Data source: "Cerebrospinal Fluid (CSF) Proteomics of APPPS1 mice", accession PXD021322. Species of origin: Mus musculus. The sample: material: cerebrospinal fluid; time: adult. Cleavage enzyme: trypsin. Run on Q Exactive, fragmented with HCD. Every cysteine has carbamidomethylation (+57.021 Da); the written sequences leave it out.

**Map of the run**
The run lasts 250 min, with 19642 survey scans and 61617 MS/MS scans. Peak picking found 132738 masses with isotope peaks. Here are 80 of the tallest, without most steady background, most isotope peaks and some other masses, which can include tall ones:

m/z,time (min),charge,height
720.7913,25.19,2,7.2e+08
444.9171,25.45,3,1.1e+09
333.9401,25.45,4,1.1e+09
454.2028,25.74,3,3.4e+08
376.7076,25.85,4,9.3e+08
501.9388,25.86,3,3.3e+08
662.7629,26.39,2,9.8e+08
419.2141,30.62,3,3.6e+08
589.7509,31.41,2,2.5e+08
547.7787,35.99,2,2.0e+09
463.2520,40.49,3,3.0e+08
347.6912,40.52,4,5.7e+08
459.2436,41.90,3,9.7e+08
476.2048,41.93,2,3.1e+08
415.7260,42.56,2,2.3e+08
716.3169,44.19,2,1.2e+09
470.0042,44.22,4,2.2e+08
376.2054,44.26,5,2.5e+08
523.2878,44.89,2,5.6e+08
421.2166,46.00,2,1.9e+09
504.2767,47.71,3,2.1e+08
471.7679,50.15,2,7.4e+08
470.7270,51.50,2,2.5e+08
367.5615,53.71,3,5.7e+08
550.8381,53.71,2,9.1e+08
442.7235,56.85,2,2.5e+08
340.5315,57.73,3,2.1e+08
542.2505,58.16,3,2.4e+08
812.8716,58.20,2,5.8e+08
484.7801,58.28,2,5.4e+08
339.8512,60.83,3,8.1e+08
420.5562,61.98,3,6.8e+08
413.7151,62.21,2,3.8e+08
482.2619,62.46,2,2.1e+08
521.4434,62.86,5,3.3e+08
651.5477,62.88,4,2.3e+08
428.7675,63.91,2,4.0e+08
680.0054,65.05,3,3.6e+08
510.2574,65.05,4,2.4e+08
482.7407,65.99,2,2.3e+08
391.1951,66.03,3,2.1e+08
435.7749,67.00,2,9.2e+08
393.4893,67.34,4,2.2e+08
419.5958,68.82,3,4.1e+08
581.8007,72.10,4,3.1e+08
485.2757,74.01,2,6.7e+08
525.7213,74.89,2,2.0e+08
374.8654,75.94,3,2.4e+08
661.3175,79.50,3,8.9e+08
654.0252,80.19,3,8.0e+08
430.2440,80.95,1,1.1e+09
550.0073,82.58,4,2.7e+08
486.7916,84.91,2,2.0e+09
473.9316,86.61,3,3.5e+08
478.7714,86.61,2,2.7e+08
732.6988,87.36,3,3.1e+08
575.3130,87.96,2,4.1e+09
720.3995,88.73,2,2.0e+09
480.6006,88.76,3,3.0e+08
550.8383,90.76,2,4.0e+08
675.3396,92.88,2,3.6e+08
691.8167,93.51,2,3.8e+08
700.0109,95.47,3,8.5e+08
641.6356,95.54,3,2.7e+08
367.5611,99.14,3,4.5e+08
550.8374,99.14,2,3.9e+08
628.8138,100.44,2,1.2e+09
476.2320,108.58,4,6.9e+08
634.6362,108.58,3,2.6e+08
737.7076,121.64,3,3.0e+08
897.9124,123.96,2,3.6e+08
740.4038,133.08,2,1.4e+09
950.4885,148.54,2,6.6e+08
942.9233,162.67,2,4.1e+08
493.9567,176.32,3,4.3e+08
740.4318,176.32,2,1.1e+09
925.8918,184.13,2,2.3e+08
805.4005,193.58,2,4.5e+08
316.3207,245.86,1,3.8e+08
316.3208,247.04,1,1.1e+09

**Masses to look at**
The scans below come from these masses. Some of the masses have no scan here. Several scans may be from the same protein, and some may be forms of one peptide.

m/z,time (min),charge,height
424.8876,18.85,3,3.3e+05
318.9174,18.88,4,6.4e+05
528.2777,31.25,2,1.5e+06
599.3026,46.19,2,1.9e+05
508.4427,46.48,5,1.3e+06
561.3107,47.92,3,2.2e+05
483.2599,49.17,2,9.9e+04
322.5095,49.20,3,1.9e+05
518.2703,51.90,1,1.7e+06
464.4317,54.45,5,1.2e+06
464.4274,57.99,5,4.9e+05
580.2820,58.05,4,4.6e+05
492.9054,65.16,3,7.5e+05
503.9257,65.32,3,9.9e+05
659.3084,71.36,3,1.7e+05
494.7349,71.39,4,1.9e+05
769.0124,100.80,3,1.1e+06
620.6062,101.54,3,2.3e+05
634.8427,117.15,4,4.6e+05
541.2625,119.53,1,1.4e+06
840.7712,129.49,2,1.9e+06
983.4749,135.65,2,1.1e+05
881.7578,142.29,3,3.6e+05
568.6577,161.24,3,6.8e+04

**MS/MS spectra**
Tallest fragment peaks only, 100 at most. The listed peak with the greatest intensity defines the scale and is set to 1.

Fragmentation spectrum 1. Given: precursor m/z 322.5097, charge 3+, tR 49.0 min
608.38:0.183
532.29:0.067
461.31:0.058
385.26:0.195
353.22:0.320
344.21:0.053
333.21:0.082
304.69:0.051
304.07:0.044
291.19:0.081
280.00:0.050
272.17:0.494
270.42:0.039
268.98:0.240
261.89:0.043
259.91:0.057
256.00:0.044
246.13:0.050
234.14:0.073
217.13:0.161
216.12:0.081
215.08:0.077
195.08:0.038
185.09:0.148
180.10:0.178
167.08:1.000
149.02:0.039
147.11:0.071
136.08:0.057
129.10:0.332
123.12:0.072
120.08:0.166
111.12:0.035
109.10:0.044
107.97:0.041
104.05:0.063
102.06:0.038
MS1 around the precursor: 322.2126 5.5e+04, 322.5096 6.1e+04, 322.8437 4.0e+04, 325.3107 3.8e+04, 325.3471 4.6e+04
Fragment annotation:
y1 +K: 147.11
y2 +S: 234.14
y3 +V: 333.21
y4 +K: 461.31
y5 +F: 608.38
y5++: 304.69
y6++ +P: 353.22
y1-H2O: 129.10
y6-H2O++: 344.21
a1: 102.06
M immonium: 104.05
F immonium: 120.08
Putative peptide: EMPFKVSK (confident)

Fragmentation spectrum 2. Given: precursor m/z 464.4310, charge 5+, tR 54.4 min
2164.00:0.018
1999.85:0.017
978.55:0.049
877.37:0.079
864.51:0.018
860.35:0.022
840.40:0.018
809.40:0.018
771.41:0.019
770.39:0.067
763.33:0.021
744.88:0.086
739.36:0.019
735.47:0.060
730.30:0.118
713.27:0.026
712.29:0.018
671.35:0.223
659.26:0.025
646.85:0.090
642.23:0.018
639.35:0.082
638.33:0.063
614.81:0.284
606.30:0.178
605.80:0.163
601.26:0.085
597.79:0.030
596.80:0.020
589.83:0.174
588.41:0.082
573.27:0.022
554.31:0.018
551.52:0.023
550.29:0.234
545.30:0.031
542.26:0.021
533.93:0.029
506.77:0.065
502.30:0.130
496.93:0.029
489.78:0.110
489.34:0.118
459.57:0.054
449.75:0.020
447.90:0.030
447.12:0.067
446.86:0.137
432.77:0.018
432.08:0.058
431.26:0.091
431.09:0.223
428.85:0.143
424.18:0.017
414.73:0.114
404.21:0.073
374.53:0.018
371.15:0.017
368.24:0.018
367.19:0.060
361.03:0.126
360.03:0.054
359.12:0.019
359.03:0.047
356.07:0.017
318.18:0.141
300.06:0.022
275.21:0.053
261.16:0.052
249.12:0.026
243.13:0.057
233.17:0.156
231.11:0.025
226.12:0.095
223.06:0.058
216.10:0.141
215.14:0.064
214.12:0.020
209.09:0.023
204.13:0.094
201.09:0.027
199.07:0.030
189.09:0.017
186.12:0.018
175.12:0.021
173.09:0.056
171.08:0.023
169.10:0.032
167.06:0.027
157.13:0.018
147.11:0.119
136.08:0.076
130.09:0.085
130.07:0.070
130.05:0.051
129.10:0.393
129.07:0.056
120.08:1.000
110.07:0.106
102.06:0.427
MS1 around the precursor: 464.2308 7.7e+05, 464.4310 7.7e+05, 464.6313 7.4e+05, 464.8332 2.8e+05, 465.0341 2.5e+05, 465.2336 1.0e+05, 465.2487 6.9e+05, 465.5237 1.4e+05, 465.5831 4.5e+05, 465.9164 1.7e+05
Fragment annotation:
y1 +K: 147.11
y2 +G: 204.13
y3 +N: 318.18
y4 +I: 431.26
y5 +A: 502.30
y6 +H: 639.35
y7 +M: 770.39
y8++ +K: 449.75
y9++ +N: 506.77
y10++ +S: 550.29
y10+++: 367.19
y11++ +E: 614.81
y12++ +L: 671.35
y12+++: 447.90
y13++ +F: 744.88
y13+++: 496.93
y14++ +E: 809.40
b2 +VN: 214.12
y1-H2O: 129.10
y1-NH3: 130.09
y11-H2O++: 605.80
y11-NH3++: 606.30
a2: 186.12
int. LE-CO: 215.14
int. FL-CO: 233.17
int. LE: 243.13
int. FL: 261.16
int. DNE: 359.12
E immonium: 102.06
H immonium: 110.07
F immonium: 120.08
Putative peptide: VNKDNEEFLESNKMHAINGK isolated at M+1 (confident)

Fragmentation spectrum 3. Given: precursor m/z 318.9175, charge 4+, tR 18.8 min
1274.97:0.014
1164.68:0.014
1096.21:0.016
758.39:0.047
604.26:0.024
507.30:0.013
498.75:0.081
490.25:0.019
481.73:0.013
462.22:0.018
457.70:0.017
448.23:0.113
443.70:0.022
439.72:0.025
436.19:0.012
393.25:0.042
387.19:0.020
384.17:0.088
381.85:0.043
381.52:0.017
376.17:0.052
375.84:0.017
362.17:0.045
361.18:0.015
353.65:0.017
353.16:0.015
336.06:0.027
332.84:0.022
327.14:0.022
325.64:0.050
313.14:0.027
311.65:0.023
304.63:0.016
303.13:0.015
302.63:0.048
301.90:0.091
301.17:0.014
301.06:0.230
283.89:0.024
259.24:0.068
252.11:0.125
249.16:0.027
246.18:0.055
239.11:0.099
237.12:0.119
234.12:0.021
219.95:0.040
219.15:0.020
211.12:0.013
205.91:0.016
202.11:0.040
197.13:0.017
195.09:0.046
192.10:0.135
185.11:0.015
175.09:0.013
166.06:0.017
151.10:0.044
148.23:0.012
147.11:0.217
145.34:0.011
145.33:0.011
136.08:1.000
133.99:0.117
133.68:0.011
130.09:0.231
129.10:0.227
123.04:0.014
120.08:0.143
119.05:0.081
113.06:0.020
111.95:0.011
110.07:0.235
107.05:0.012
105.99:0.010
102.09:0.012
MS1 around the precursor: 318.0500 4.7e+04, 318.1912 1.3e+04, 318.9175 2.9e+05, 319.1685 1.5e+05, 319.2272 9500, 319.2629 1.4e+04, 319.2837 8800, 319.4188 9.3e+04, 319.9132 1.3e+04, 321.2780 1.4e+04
Fragment annotation:
y1 +K: 147.11
y2 +V: 246.18
y3 +F: 393.25
y3++: 197.13
y4 +N: 507.30
y6 +NH: 758.39
y7++ +H: 448.23
y8++ +T: 498.75
y8+++: 332.84
y9+++ +Y: 387.19
y1-H2O: 129.10
y1-NH3: 130.09
y7-NH3++: 439.72
y8-NH3++: 490.25
a2: 249.16
int. TH: 239.11
int. HN: 252.11
int. THN: 353.16
H immonium: 110.07
F immonium: 120.08
Y immonium: 136.08
Putative peptide: LYTHNHNFVK (confident)

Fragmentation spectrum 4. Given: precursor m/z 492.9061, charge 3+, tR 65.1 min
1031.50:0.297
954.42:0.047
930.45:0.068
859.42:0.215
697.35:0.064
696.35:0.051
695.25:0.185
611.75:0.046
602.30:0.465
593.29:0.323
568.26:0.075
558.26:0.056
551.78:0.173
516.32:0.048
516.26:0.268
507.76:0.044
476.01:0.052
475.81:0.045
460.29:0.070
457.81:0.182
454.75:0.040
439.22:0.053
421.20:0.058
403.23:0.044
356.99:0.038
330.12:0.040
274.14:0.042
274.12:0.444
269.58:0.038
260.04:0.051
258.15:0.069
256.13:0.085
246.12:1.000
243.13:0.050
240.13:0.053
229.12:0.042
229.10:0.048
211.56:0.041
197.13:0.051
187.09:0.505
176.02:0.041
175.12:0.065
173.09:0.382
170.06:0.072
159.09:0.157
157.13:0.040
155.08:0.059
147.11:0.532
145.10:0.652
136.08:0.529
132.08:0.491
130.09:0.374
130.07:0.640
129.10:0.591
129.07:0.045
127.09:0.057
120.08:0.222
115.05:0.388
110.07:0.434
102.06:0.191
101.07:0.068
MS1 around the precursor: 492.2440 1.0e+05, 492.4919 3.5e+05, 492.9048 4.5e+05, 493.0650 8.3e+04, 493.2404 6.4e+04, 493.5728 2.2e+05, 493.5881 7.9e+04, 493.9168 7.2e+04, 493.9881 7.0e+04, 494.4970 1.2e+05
Fragment annotation:
y1 +K: 147.11
y3 +YE: 439.22
y4 +E: 568.26
y5 +K: 696.35
y6 +Y: 859.42
y7 +A: 930.45
y8 +T: 1031.50
y8++: 516.26
y9++ +A: 551.78
y10++ +T: 602.30
b2 +SW: 274.12
y1-H2O: 129.10
y1-NH3: 130.09
y2-H2O: 258.15
y3-H2O: 421.20
y10-H2O++: 593.29
a2: 246.12
int. TA-CO: 145.10
int. TA-H2O: 155.08
int. TA: 173.09
int. TAT-H2O: 256.13
int. TAT: 274.14
E immonium: 102.06
Y immonium: 136.08
W immonium: 159.09
Putative peptide: SWTATAYKEYEK (confident)

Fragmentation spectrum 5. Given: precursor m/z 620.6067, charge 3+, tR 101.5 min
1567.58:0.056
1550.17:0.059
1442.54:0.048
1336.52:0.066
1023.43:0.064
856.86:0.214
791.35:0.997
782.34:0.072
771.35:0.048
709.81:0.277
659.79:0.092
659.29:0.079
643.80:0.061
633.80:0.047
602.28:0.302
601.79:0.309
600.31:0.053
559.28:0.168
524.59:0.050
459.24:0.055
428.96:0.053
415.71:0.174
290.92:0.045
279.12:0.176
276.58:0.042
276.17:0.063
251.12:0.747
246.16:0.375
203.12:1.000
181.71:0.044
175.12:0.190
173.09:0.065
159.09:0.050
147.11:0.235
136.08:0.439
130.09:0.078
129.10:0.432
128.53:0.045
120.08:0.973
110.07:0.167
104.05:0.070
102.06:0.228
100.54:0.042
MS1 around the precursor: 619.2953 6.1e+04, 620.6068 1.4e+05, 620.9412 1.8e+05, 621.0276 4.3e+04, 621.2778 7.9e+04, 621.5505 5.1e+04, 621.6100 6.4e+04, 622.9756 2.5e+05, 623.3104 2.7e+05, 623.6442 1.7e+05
Fragment annotation:
y1 +R: 175.12
y2 +A: 246.16
y5 +SPE: 559.28
y7++ +RD: 415.71
y10++ +WAD: 601.79
y11++ +D: 659.29
y12++ +T: 709.81
y13++ +Y: 791.35
y14++ +M: 856.86
b2 +FM: 279.12
y13-H2O++: 782.34
a2: 251.12
E immonium: 102.06
M immonium: 104.05
F immonium: 120.08
Y immonium: 136.08
W immonium: 159.09
y11++ 13C: 659.79
Putative peptide: FMYTDWADRDSPEAR (confident)

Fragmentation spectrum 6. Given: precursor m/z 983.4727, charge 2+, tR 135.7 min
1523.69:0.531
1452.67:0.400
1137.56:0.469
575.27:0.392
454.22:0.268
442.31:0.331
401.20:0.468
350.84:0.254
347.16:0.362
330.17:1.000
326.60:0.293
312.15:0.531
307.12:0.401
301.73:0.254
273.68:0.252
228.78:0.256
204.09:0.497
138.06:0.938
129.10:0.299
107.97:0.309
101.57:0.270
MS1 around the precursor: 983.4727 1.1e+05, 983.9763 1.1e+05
Fragment annotation:
y3 +GDR: 347.16
y5 +DI: 575.27
y10: 1137.56
y13 +ADE: 1452.67
y14 +A: 1523.69
b3 +IDT: 330.17
b3-H2O: 312.15
int. DTIA: 401.20
Putative peptide: IDTIAADESFTQVDIGDR (probable)

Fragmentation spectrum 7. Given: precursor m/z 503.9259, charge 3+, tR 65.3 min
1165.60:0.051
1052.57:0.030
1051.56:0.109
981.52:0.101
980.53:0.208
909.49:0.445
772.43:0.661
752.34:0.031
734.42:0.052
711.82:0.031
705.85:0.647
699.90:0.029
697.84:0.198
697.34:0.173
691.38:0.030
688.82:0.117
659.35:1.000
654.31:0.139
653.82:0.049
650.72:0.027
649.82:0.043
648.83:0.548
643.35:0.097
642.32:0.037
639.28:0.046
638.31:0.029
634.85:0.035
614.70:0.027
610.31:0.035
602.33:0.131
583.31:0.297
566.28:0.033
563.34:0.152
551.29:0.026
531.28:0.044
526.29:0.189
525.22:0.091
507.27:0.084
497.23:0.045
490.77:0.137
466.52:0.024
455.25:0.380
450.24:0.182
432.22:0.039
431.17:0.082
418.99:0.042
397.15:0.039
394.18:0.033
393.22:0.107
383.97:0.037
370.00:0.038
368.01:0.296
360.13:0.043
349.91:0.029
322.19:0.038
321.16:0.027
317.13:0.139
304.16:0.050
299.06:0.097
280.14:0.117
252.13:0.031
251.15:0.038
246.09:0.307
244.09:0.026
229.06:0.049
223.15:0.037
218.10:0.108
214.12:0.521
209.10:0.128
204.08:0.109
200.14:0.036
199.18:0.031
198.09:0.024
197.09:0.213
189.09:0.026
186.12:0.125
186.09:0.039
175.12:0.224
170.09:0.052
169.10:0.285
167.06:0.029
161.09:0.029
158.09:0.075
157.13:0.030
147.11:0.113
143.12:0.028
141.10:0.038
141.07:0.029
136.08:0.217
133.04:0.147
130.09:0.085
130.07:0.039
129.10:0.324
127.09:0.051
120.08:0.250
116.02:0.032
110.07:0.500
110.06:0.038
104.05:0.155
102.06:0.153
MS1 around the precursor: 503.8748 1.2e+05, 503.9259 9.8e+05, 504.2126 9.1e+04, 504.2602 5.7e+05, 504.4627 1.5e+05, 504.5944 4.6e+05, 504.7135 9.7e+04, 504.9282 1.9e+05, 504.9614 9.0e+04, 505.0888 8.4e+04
Fragment annotation:
y1 +R: 175.12
y2 +E: 304.16
y3 +Q: 432.22
y5 +GL: 602.33
y6 +G: 659.35
y7 +L: 772.43
y8 +H: 909.49
y8++: 455.25
y9 +A: 980.53
y9++: 490.77
y10 +A: 1051.56
y10++: 526.29
y11 +N: 1165.60
y11++: 583.31
y12++ +M: 648.83
y13++ +N: 705.85
b2 +VN: 214.12
y1-NH3: 158.09
y6-NH3: 642.32
y13-NH3++: 697.34
b2-NH3: 197.09
a2: 186.12
int. NA: 186.09
int. AH: 209.10
int. NM-CO: 218.10
int. HL-CO: 223.15
int. NM: 246.09
int. HL: 251.15
int. AAH: 280.14
int. MNA: 317.13
int. AHL: 322.19
int. NMN: 360.13
int. AAHL: 393.22
int. NAAH: 394.18
int. NMNA: 431.17
E immonium: 102.06
M immonium: 104.05
H immonium: 110.07
y13-NH3++ 13C: 697.84
Putative peptide: VNMNAAHLGGLQER (confident)

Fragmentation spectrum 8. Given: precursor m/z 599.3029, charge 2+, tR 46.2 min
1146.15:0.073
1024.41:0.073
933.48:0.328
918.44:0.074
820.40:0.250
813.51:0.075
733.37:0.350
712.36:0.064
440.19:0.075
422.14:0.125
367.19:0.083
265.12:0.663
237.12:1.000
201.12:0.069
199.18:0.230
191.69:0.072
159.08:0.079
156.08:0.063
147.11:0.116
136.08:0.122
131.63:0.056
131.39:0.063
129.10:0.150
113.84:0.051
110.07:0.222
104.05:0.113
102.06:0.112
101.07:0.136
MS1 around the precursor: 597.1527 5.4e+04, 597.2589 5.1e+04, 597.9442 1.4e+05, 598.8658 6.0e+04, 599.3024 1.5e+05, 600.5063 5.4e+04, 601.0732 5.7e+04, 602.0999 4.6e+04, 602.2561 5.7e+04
Fragment annotation:
y1 +K: 147.11
y7: 733.37
y7++: 367.19
y8 +S: 820.40
y9 +L: 933.48
b2 +TY: 265.12
y1-H2O: 129.10
a2: 237.12
int. LS: 201.12
E immonium: 102.06
Y immonium: 136.08
Putative peptide: TYLSPATSETK (probable)

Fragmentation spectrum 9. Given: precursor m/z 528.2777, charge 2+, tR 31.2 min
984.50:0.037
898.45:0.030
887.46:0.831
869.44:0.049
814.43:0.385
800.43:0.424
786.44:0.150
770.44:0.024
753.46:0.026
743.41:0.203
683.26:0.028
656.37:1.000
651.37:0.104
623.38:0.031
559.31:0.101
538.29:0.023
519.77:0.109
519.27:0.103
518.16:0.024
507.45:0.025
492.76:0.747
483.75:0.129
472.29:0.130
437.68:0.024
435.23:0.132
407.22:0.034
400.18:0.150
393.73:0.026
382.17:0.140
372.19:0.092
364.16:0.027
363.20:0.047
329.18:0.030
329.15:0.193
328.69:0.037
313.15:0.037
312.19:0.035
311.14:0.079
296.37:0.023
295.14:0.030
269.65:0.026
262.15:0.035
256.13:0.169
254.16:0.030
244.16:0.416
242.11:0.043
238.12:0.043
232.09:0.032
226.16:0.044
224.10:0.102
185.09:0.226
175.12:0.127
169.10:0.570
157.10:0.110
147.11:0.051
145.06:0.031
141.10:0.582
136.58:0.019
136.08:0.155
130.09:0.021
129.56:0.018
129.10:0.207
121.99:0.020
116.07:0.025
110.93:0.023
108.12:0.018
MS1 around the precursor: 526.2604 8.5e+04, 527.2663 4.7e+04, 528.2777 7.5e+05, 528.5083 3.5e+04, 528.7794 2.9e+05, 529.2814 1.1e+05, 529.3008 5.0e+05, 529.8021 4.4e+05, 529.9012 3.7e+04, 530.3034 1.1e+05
Fragment annotation:
y1 +R: 175.12
y2 +S: 262.15
y4 +PI: 472.29
y5 +S: 559.31
y6 +P: 656.37
y6++: 328.69
y7 +S: 743.41
y8 +G: 800.43
y9 +S: 887.46
y10 +P: 984.50
y10++: 492.76
b2 +AP: 169.10
b3 +S: 256.13
b4 +G: 313.15
b5 +S: 400.18
y7-H2O++: 363.20
y9-H2O: 869.44
y9-H2O++: 435.23
y10-H2O++: 483.75
b3-H2O: 238.12
b4-H2O: 295.14
b5-H2O: 382.17
a2: 141.10
a5: 372.19
precursor-H2O++: 519.27
int. SG: 145.06
int. PS-CO: 157.10
int. PS: 185.09
int. PSG-H2O: 224.10
int. SGS: 232.09
int. PSG: 242.11
int. PSGS: 329.15
precursor-H2O++ 13C: 519.77
Putative peptide: APSGSPSPISR (confident)

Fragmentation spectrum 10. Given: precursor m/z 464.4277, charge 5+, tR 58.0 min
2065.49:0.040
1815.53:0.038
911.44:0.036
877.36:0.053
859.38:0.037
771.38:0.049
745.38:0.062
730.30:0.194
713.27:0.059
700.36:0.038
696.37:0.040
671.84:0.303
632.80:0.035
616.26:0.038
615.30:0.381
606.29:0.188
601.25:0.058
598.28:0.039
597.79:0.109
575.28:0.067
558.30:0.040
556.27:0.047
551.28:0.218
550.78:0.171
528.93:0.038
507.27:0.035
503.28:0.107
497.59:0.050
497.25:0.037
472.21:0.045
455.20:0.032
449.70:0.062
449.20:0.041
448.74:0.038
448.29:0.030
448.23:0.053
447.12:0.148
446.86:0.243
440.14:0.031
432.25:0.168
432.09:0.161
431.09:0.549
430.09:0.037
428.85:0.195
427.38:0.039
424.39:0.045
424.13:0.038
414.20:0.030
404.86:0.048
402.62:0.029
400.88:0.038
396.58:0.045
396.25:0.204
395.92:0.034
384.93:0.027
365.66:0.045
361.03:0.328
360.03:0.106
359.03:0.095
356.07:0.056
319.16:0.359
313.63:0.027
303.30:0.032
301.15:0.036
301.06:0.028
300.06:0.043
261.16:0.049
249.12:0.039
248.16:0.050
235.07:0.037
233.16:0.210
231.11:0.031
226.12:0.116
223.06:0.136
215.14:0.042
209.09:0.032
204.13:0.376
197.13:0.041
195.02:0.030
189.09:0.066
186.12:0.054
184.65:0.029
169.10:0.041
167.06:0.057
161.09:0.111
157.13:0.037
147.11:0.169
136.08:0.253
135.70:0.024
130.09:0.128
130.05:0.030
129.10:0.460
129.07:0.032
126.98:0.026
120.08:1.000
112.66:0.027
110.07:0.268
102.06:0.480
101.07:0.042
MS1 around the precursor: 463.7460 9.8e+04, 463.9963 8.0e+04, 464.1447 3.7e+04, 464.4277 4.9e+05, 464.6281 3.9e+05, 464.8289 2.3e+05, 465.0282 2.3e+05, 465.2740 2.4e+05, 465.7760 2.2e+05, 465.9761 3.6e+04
Fragment annotation:
y1 +K: 147.11
y2 +G: 204.13
y3 +N[Deamidated]: 319.16
y4 +I: 432.25
y5 +A: 503.28
y7 +MH: 771.38
y9++ +NK: 507.27
y10++ +S: 550.78
y11++ +E: 615.30
y12++ +L: 671.84
y12+++: 448.23
y13++ +F: 745.38
y13+++: 497.25
y1-H2O: 129.10
y1-NH3: 130.09
y3-H2O: 301.15
y11-H2O++: 606.29
a2: 186.12
int. NKDN: 472.21
E immonium: 102.06
H immonium: 110.07
F immonium: 120.08
y13+++ 13C: 497.59
y10++ 13C: 551.28
Putative peptide: VNKDNEEFLESNKMHAIN[Deamidated]GK (confident)

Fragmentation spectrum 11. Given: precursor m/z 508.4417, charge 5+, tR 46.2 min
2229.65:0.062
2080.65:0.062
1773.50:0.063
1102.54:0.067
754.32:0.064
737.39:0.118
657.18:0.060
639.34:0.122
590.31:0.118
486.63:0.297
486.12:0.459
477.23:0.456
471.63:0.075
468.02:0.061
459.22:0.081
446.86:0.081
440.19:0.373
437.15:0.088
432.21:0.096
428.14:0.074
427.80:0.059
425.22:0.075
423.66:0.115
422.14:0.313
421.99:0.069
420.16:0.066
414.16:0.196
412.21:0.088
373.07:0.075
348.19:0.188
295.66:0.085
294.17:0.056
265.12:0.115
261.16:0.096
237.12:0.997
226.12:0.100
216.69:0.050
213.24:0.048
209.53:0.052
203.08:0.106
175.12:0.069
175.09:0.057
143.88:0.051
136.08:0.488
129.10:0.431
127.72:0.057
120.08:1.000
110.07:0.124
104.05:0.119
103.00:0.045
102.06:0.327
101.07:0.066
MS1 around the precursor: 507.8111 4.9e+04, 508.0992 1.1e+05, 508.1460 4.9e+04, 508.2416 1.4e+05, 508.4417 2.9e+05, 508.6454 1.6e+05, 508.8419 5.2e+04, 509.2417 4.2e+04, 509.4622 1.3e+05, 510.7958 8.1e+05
Fragment annotation:
y2 +NK: 261.16
y3 +S: 348.19
y4 +E: 477.23
y5 +L: 590.31
y5++: 295.66
y6 +F: 737.39
b2 +TY: 265.12
y1-H2O: 129.10
y4-H2O: 459.22
a2: 237.12
E immonium: 102.06
H immonium: 110.07
F immonium: 120.08
Y immonium: 136.08
Putative peptide: TYSEHPEKVNKDNEEFLESNK isolated at M+1 (likely)

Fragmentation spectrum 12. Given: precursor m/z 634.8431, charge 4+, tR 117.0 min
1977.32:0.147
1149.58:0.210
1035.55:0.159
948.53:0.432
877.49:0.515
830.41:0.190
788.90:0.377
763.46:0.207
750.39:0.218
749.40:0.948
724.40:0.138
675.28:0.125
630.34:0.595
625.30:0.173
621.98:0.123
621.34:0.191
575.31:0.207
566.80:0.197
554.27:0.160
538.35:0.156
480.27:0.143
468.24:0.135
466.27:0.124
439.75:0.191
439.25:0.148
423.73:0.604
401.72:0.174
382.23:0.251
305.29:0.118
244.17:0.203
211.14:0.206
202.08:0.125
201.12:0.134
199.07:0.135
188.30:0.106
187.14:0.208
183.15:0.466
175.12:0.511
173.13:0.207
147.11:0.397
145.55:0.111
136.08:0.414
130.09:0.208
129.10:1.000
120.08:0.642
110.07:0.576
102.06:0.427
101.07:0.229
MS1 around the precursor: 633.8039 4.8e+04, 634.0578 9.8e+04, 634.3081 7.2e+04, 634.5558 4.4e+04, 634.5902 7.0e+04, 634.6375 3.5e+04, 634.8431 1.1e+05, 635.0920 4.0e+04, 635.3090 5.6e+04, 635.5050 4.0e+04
Fragment annotation:
y1 +R: 175.12
y4 +HIL: 538.35
y7 +PGA: 763.46
y7++: 382.23
y9 +GG: 877.49
y9++: 439.25
y10 +A: 948.53
y11 +S: 1035.55
y12++ +N: 575.31
y16++: 724.40
y17++ +E: 788.90
b6: 621.34
b7 +Q: 749.40
b8++ +P: 423.73
b9++ +L: 480.27
y10-NH3++: 466.27
y12-NH3++: 566.80
a2: 101.07
precursor-NH3++++: 630.34
int. PL-CO: 183.15
int. NS: 202.08
int. PL: 211.14
int. QPLE: 468.24
E immonium: 102.06
H immonium: 110.07
y9++ 13C: 439.75
Putative peptide: GAELHLQPLEGGALNSAGGPGAHILR isolated at M+1 (probable)

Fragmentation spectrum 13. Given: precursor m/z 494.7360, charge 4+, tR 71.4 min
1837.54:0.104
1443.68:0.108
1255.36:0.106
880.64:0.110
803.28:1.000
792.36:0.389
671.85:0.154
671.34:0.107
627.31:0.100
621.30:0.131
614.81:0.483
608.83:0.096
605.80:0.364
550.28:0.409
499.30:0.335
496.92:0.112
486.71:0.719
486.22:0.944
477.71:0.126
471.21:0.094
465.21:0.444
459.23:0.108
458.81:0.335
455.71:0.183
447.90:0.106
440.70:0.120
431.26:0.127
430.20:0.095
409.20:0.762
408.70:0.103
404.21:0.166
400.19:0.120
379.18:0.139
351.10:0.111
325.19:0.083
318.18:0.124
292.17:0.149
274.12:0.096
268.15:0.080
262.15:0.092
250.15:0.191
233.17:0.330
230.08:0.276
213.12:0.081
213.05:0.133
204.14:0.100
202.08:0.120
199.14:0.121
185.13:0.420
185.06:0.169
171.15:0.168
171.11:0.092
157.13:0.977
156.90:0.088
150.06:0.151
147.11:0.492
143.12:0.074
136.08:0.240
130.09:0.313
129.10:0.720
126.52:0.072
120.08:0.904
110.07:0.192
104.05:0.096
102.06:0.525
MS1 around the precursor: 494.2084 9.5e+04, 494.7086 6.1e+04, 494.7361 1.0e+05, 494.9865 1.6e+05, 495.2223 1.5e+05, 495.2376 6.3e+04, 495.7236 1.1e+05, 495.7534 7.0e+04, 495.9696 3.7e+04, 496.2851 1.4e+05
Fragment annotation:
y1 +K: 147.11
y2 +G: 204.14
y3 +N: 318.18
y4 +I: 431.26
y10++: 550.28
y11++ +E: 614.81
y12++ +L: 671.34
y12+++: 447.90
y13+++ +F: 496.92
b2 +DN: 230.08
y1-H2O: 129.10
y1-NH3: 130.09
y11-H2O++: 605.80
b2-NH3: 213.05
a2: 202.08
E immonium: 102.06
M immonium: 104.05
H immonium: 110.07
F immonium: 120.08
y12++ 13C: 671.85
Putative peptide: DNEEFLESNKMHAINGK (confident)

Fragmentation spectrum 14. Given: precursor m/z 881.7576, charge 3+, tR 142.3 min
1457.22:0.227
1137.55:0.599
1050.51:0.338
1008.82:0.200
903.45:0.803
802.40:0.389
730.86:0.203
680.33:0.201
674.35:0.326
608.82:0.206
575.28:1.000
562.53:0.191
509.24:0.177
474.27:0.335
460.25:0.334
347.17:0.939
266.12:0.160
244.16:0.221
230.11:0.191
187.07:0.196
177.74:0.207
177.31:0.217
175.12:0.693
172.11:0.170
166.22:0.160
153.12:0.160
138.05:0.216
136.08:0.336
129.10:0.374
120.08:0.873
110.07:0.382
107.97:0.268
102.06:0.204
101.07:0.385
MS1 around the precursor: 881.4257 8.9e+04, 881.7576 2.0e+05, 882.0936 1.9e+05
Fragment annotation:
y1 +R: 175.12
y3 +GD: 347.17
y4 +I: 460.25
y5 +D: 575.28
y6 +V: 674.35
y7 +Q: 802.40
y8 +T: 903.45
y9 +F: 1050.51
y10 +S: 1137.55
b13-NH3++: 680.33
a1: 102.06
int. AD: 187.07
int. TQ: 230.11
Q immonium: 101.07
F immonium: 120.08
Putative peptide: ESQFGKIDTIAADESFTQVDIGDR isolated at M+1 (probable)

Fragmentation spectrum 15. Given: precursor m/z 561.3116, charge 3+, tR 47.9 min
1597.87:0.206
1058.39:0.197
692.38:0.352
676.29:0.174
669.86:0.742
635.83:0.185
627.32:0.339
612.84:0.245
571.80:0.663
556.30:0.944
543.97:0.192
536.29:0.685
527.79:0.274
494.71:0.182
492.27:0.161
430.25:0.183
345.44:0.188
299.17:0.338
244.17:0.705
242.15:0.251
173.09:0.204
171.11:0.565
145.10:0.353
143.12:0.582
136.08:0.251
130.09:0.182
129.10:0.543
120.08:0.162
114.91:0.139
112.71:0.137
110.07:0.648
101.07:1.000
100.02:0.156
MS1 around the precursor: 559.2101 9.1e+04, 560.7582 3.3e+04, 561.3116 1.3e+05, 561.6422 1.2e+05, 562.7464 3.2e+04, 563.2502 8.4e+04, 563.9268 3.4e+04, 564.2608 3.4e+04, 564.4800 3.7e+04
Fragment annotation:
y2 +PK: 244.17
y7++: 430.25
y9++ +PD: 536.29
y10++ +A: 571.80
y11++ +Q: 635.83
y12++ +L: 692.38
b2 +GL: 171.11
b3 +Q: 299.17
y1-H2O: 129.10
y1-NH3: 130.09
y11-NH3++: 627.32
a2: 143.12
int. LQ: 242.15
Q immonium: 101.07
H immonium: 110.07
Putative peptide: GLQLQAPDQPRPHPK (confident)

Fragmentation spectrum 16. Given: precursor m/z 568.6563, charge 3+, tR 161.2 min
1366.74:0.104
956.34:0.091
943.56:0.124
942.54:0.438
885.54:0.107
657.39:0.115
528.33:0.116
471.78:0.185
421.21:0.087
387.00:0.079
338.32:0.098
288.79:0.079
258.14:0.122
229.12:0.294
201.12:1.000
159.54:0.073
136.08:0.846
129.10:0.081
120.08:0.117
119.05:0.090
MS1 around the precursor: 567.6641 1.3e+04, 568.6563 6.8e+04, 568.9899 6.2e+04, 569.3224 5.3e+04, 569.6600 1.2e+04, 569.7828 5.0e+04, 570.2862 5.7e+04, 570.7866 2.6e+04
Fragment annotation:
y7: 885.54
y8 +G: 942.54
y8++: 471.78
y9++ +I: 528.33
b2 +DL: 229.12
y1-H2O: 129.10
a2: 201.12
int. SGL: 258.14
int. LYSG: 421.21
Y immonium: 136.08
Putative peptide: DLYSGLIGPLIVCRK (probable)

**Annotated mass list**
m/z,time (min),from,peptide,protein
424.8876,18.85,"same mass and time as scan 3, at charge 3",LYTHNHNFVK,Ctsc
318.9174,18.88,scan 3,LYTHNHNFVK,Ctsc
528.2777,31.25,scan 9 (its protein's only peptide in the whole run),APSGSPSPISR,Adamts4 (rests on one peptide)
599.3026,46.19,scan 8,TYLSPATSETK,Cachd1
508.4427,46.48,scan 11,TYSEHPEKVNKDNEEFLESNK isolated at M+1 (uncertain),"Cp, if the peptide is right"
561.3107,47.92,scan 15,GLQLQAPDQPRPHPK,Chst8
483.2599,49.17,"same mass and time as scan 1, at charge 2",EMPFKVSK,Serpinb6
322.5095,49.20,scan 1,EMPFKVSK,Serpinb6
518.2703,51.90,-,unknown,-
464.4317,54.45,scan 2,VNKDNEEFLESNKMHAINGK isolated at M+1,Cp
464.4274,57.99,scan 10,VNKDNEEFLESNKMHAIN[Deamidated]GK,Cp
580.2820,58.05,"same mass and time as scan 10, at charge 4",VNKDNEEFLESNKMHAIN[Deamidated]GK,Cp
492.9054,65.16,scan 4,SWTATAYKEYEK,Ctsc
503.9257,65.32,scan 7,VNMNAAHLGGLQER,Ctsc
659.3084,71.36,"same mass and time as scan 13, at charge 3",DNEEFLESNKMHAINGK,Cp
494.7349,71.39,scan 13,DNEEFLESNKMHAINGK,Cp
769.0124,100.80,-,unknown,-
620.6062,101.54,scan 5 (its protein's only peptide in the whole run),FMYTDWADRDSPEAR,Nlgn4l (rests on one peptide)
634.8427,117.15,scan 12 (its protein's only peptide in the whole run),GAELHLQPLEGGALNSAGGPGAHILR isolated at M+1,Adamts4 (rests on one peptide)
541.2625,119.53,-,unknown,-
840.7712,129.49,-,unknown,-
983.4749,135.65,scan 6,IDTIAADESFTQVDIGDR,Epha4
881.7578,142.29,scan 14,ESQFGKIDTIAADESFTQVDIGDR isolated at M+1,Epha4
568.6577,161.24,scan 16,DLYSGLIGPLIVCRK,Cp

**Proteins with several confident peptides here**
- Scans 2, 10, 13 and 16: 3 peptides of Ceruloplasmin (Cp, Q61147). These scans cover residues 883-897 and 940-959 of its 1061 residues. Scan 11 may belong here too.
- Scans 3, 4 and 7: 3 peptides of Dipeptidyl peptidase 1 (Ctsc, P97821). These scans cover residues 149-162, 167-176 and 184-195 of its 462 residues.
- Scans 6 and 14: 2 peptides of Ephrin type-A receptor 4 (Epha4, Q03137). These scans cover residues 139-162 of its 986 residues.
- Scans 9 and 12: 2 peptides of A disintegrin and metalloproteinase with thrombospondin motifs 4 (Adamts4, Q8BNJ2). These scans cover residues 153-178 and 194-204 of its 833 residues.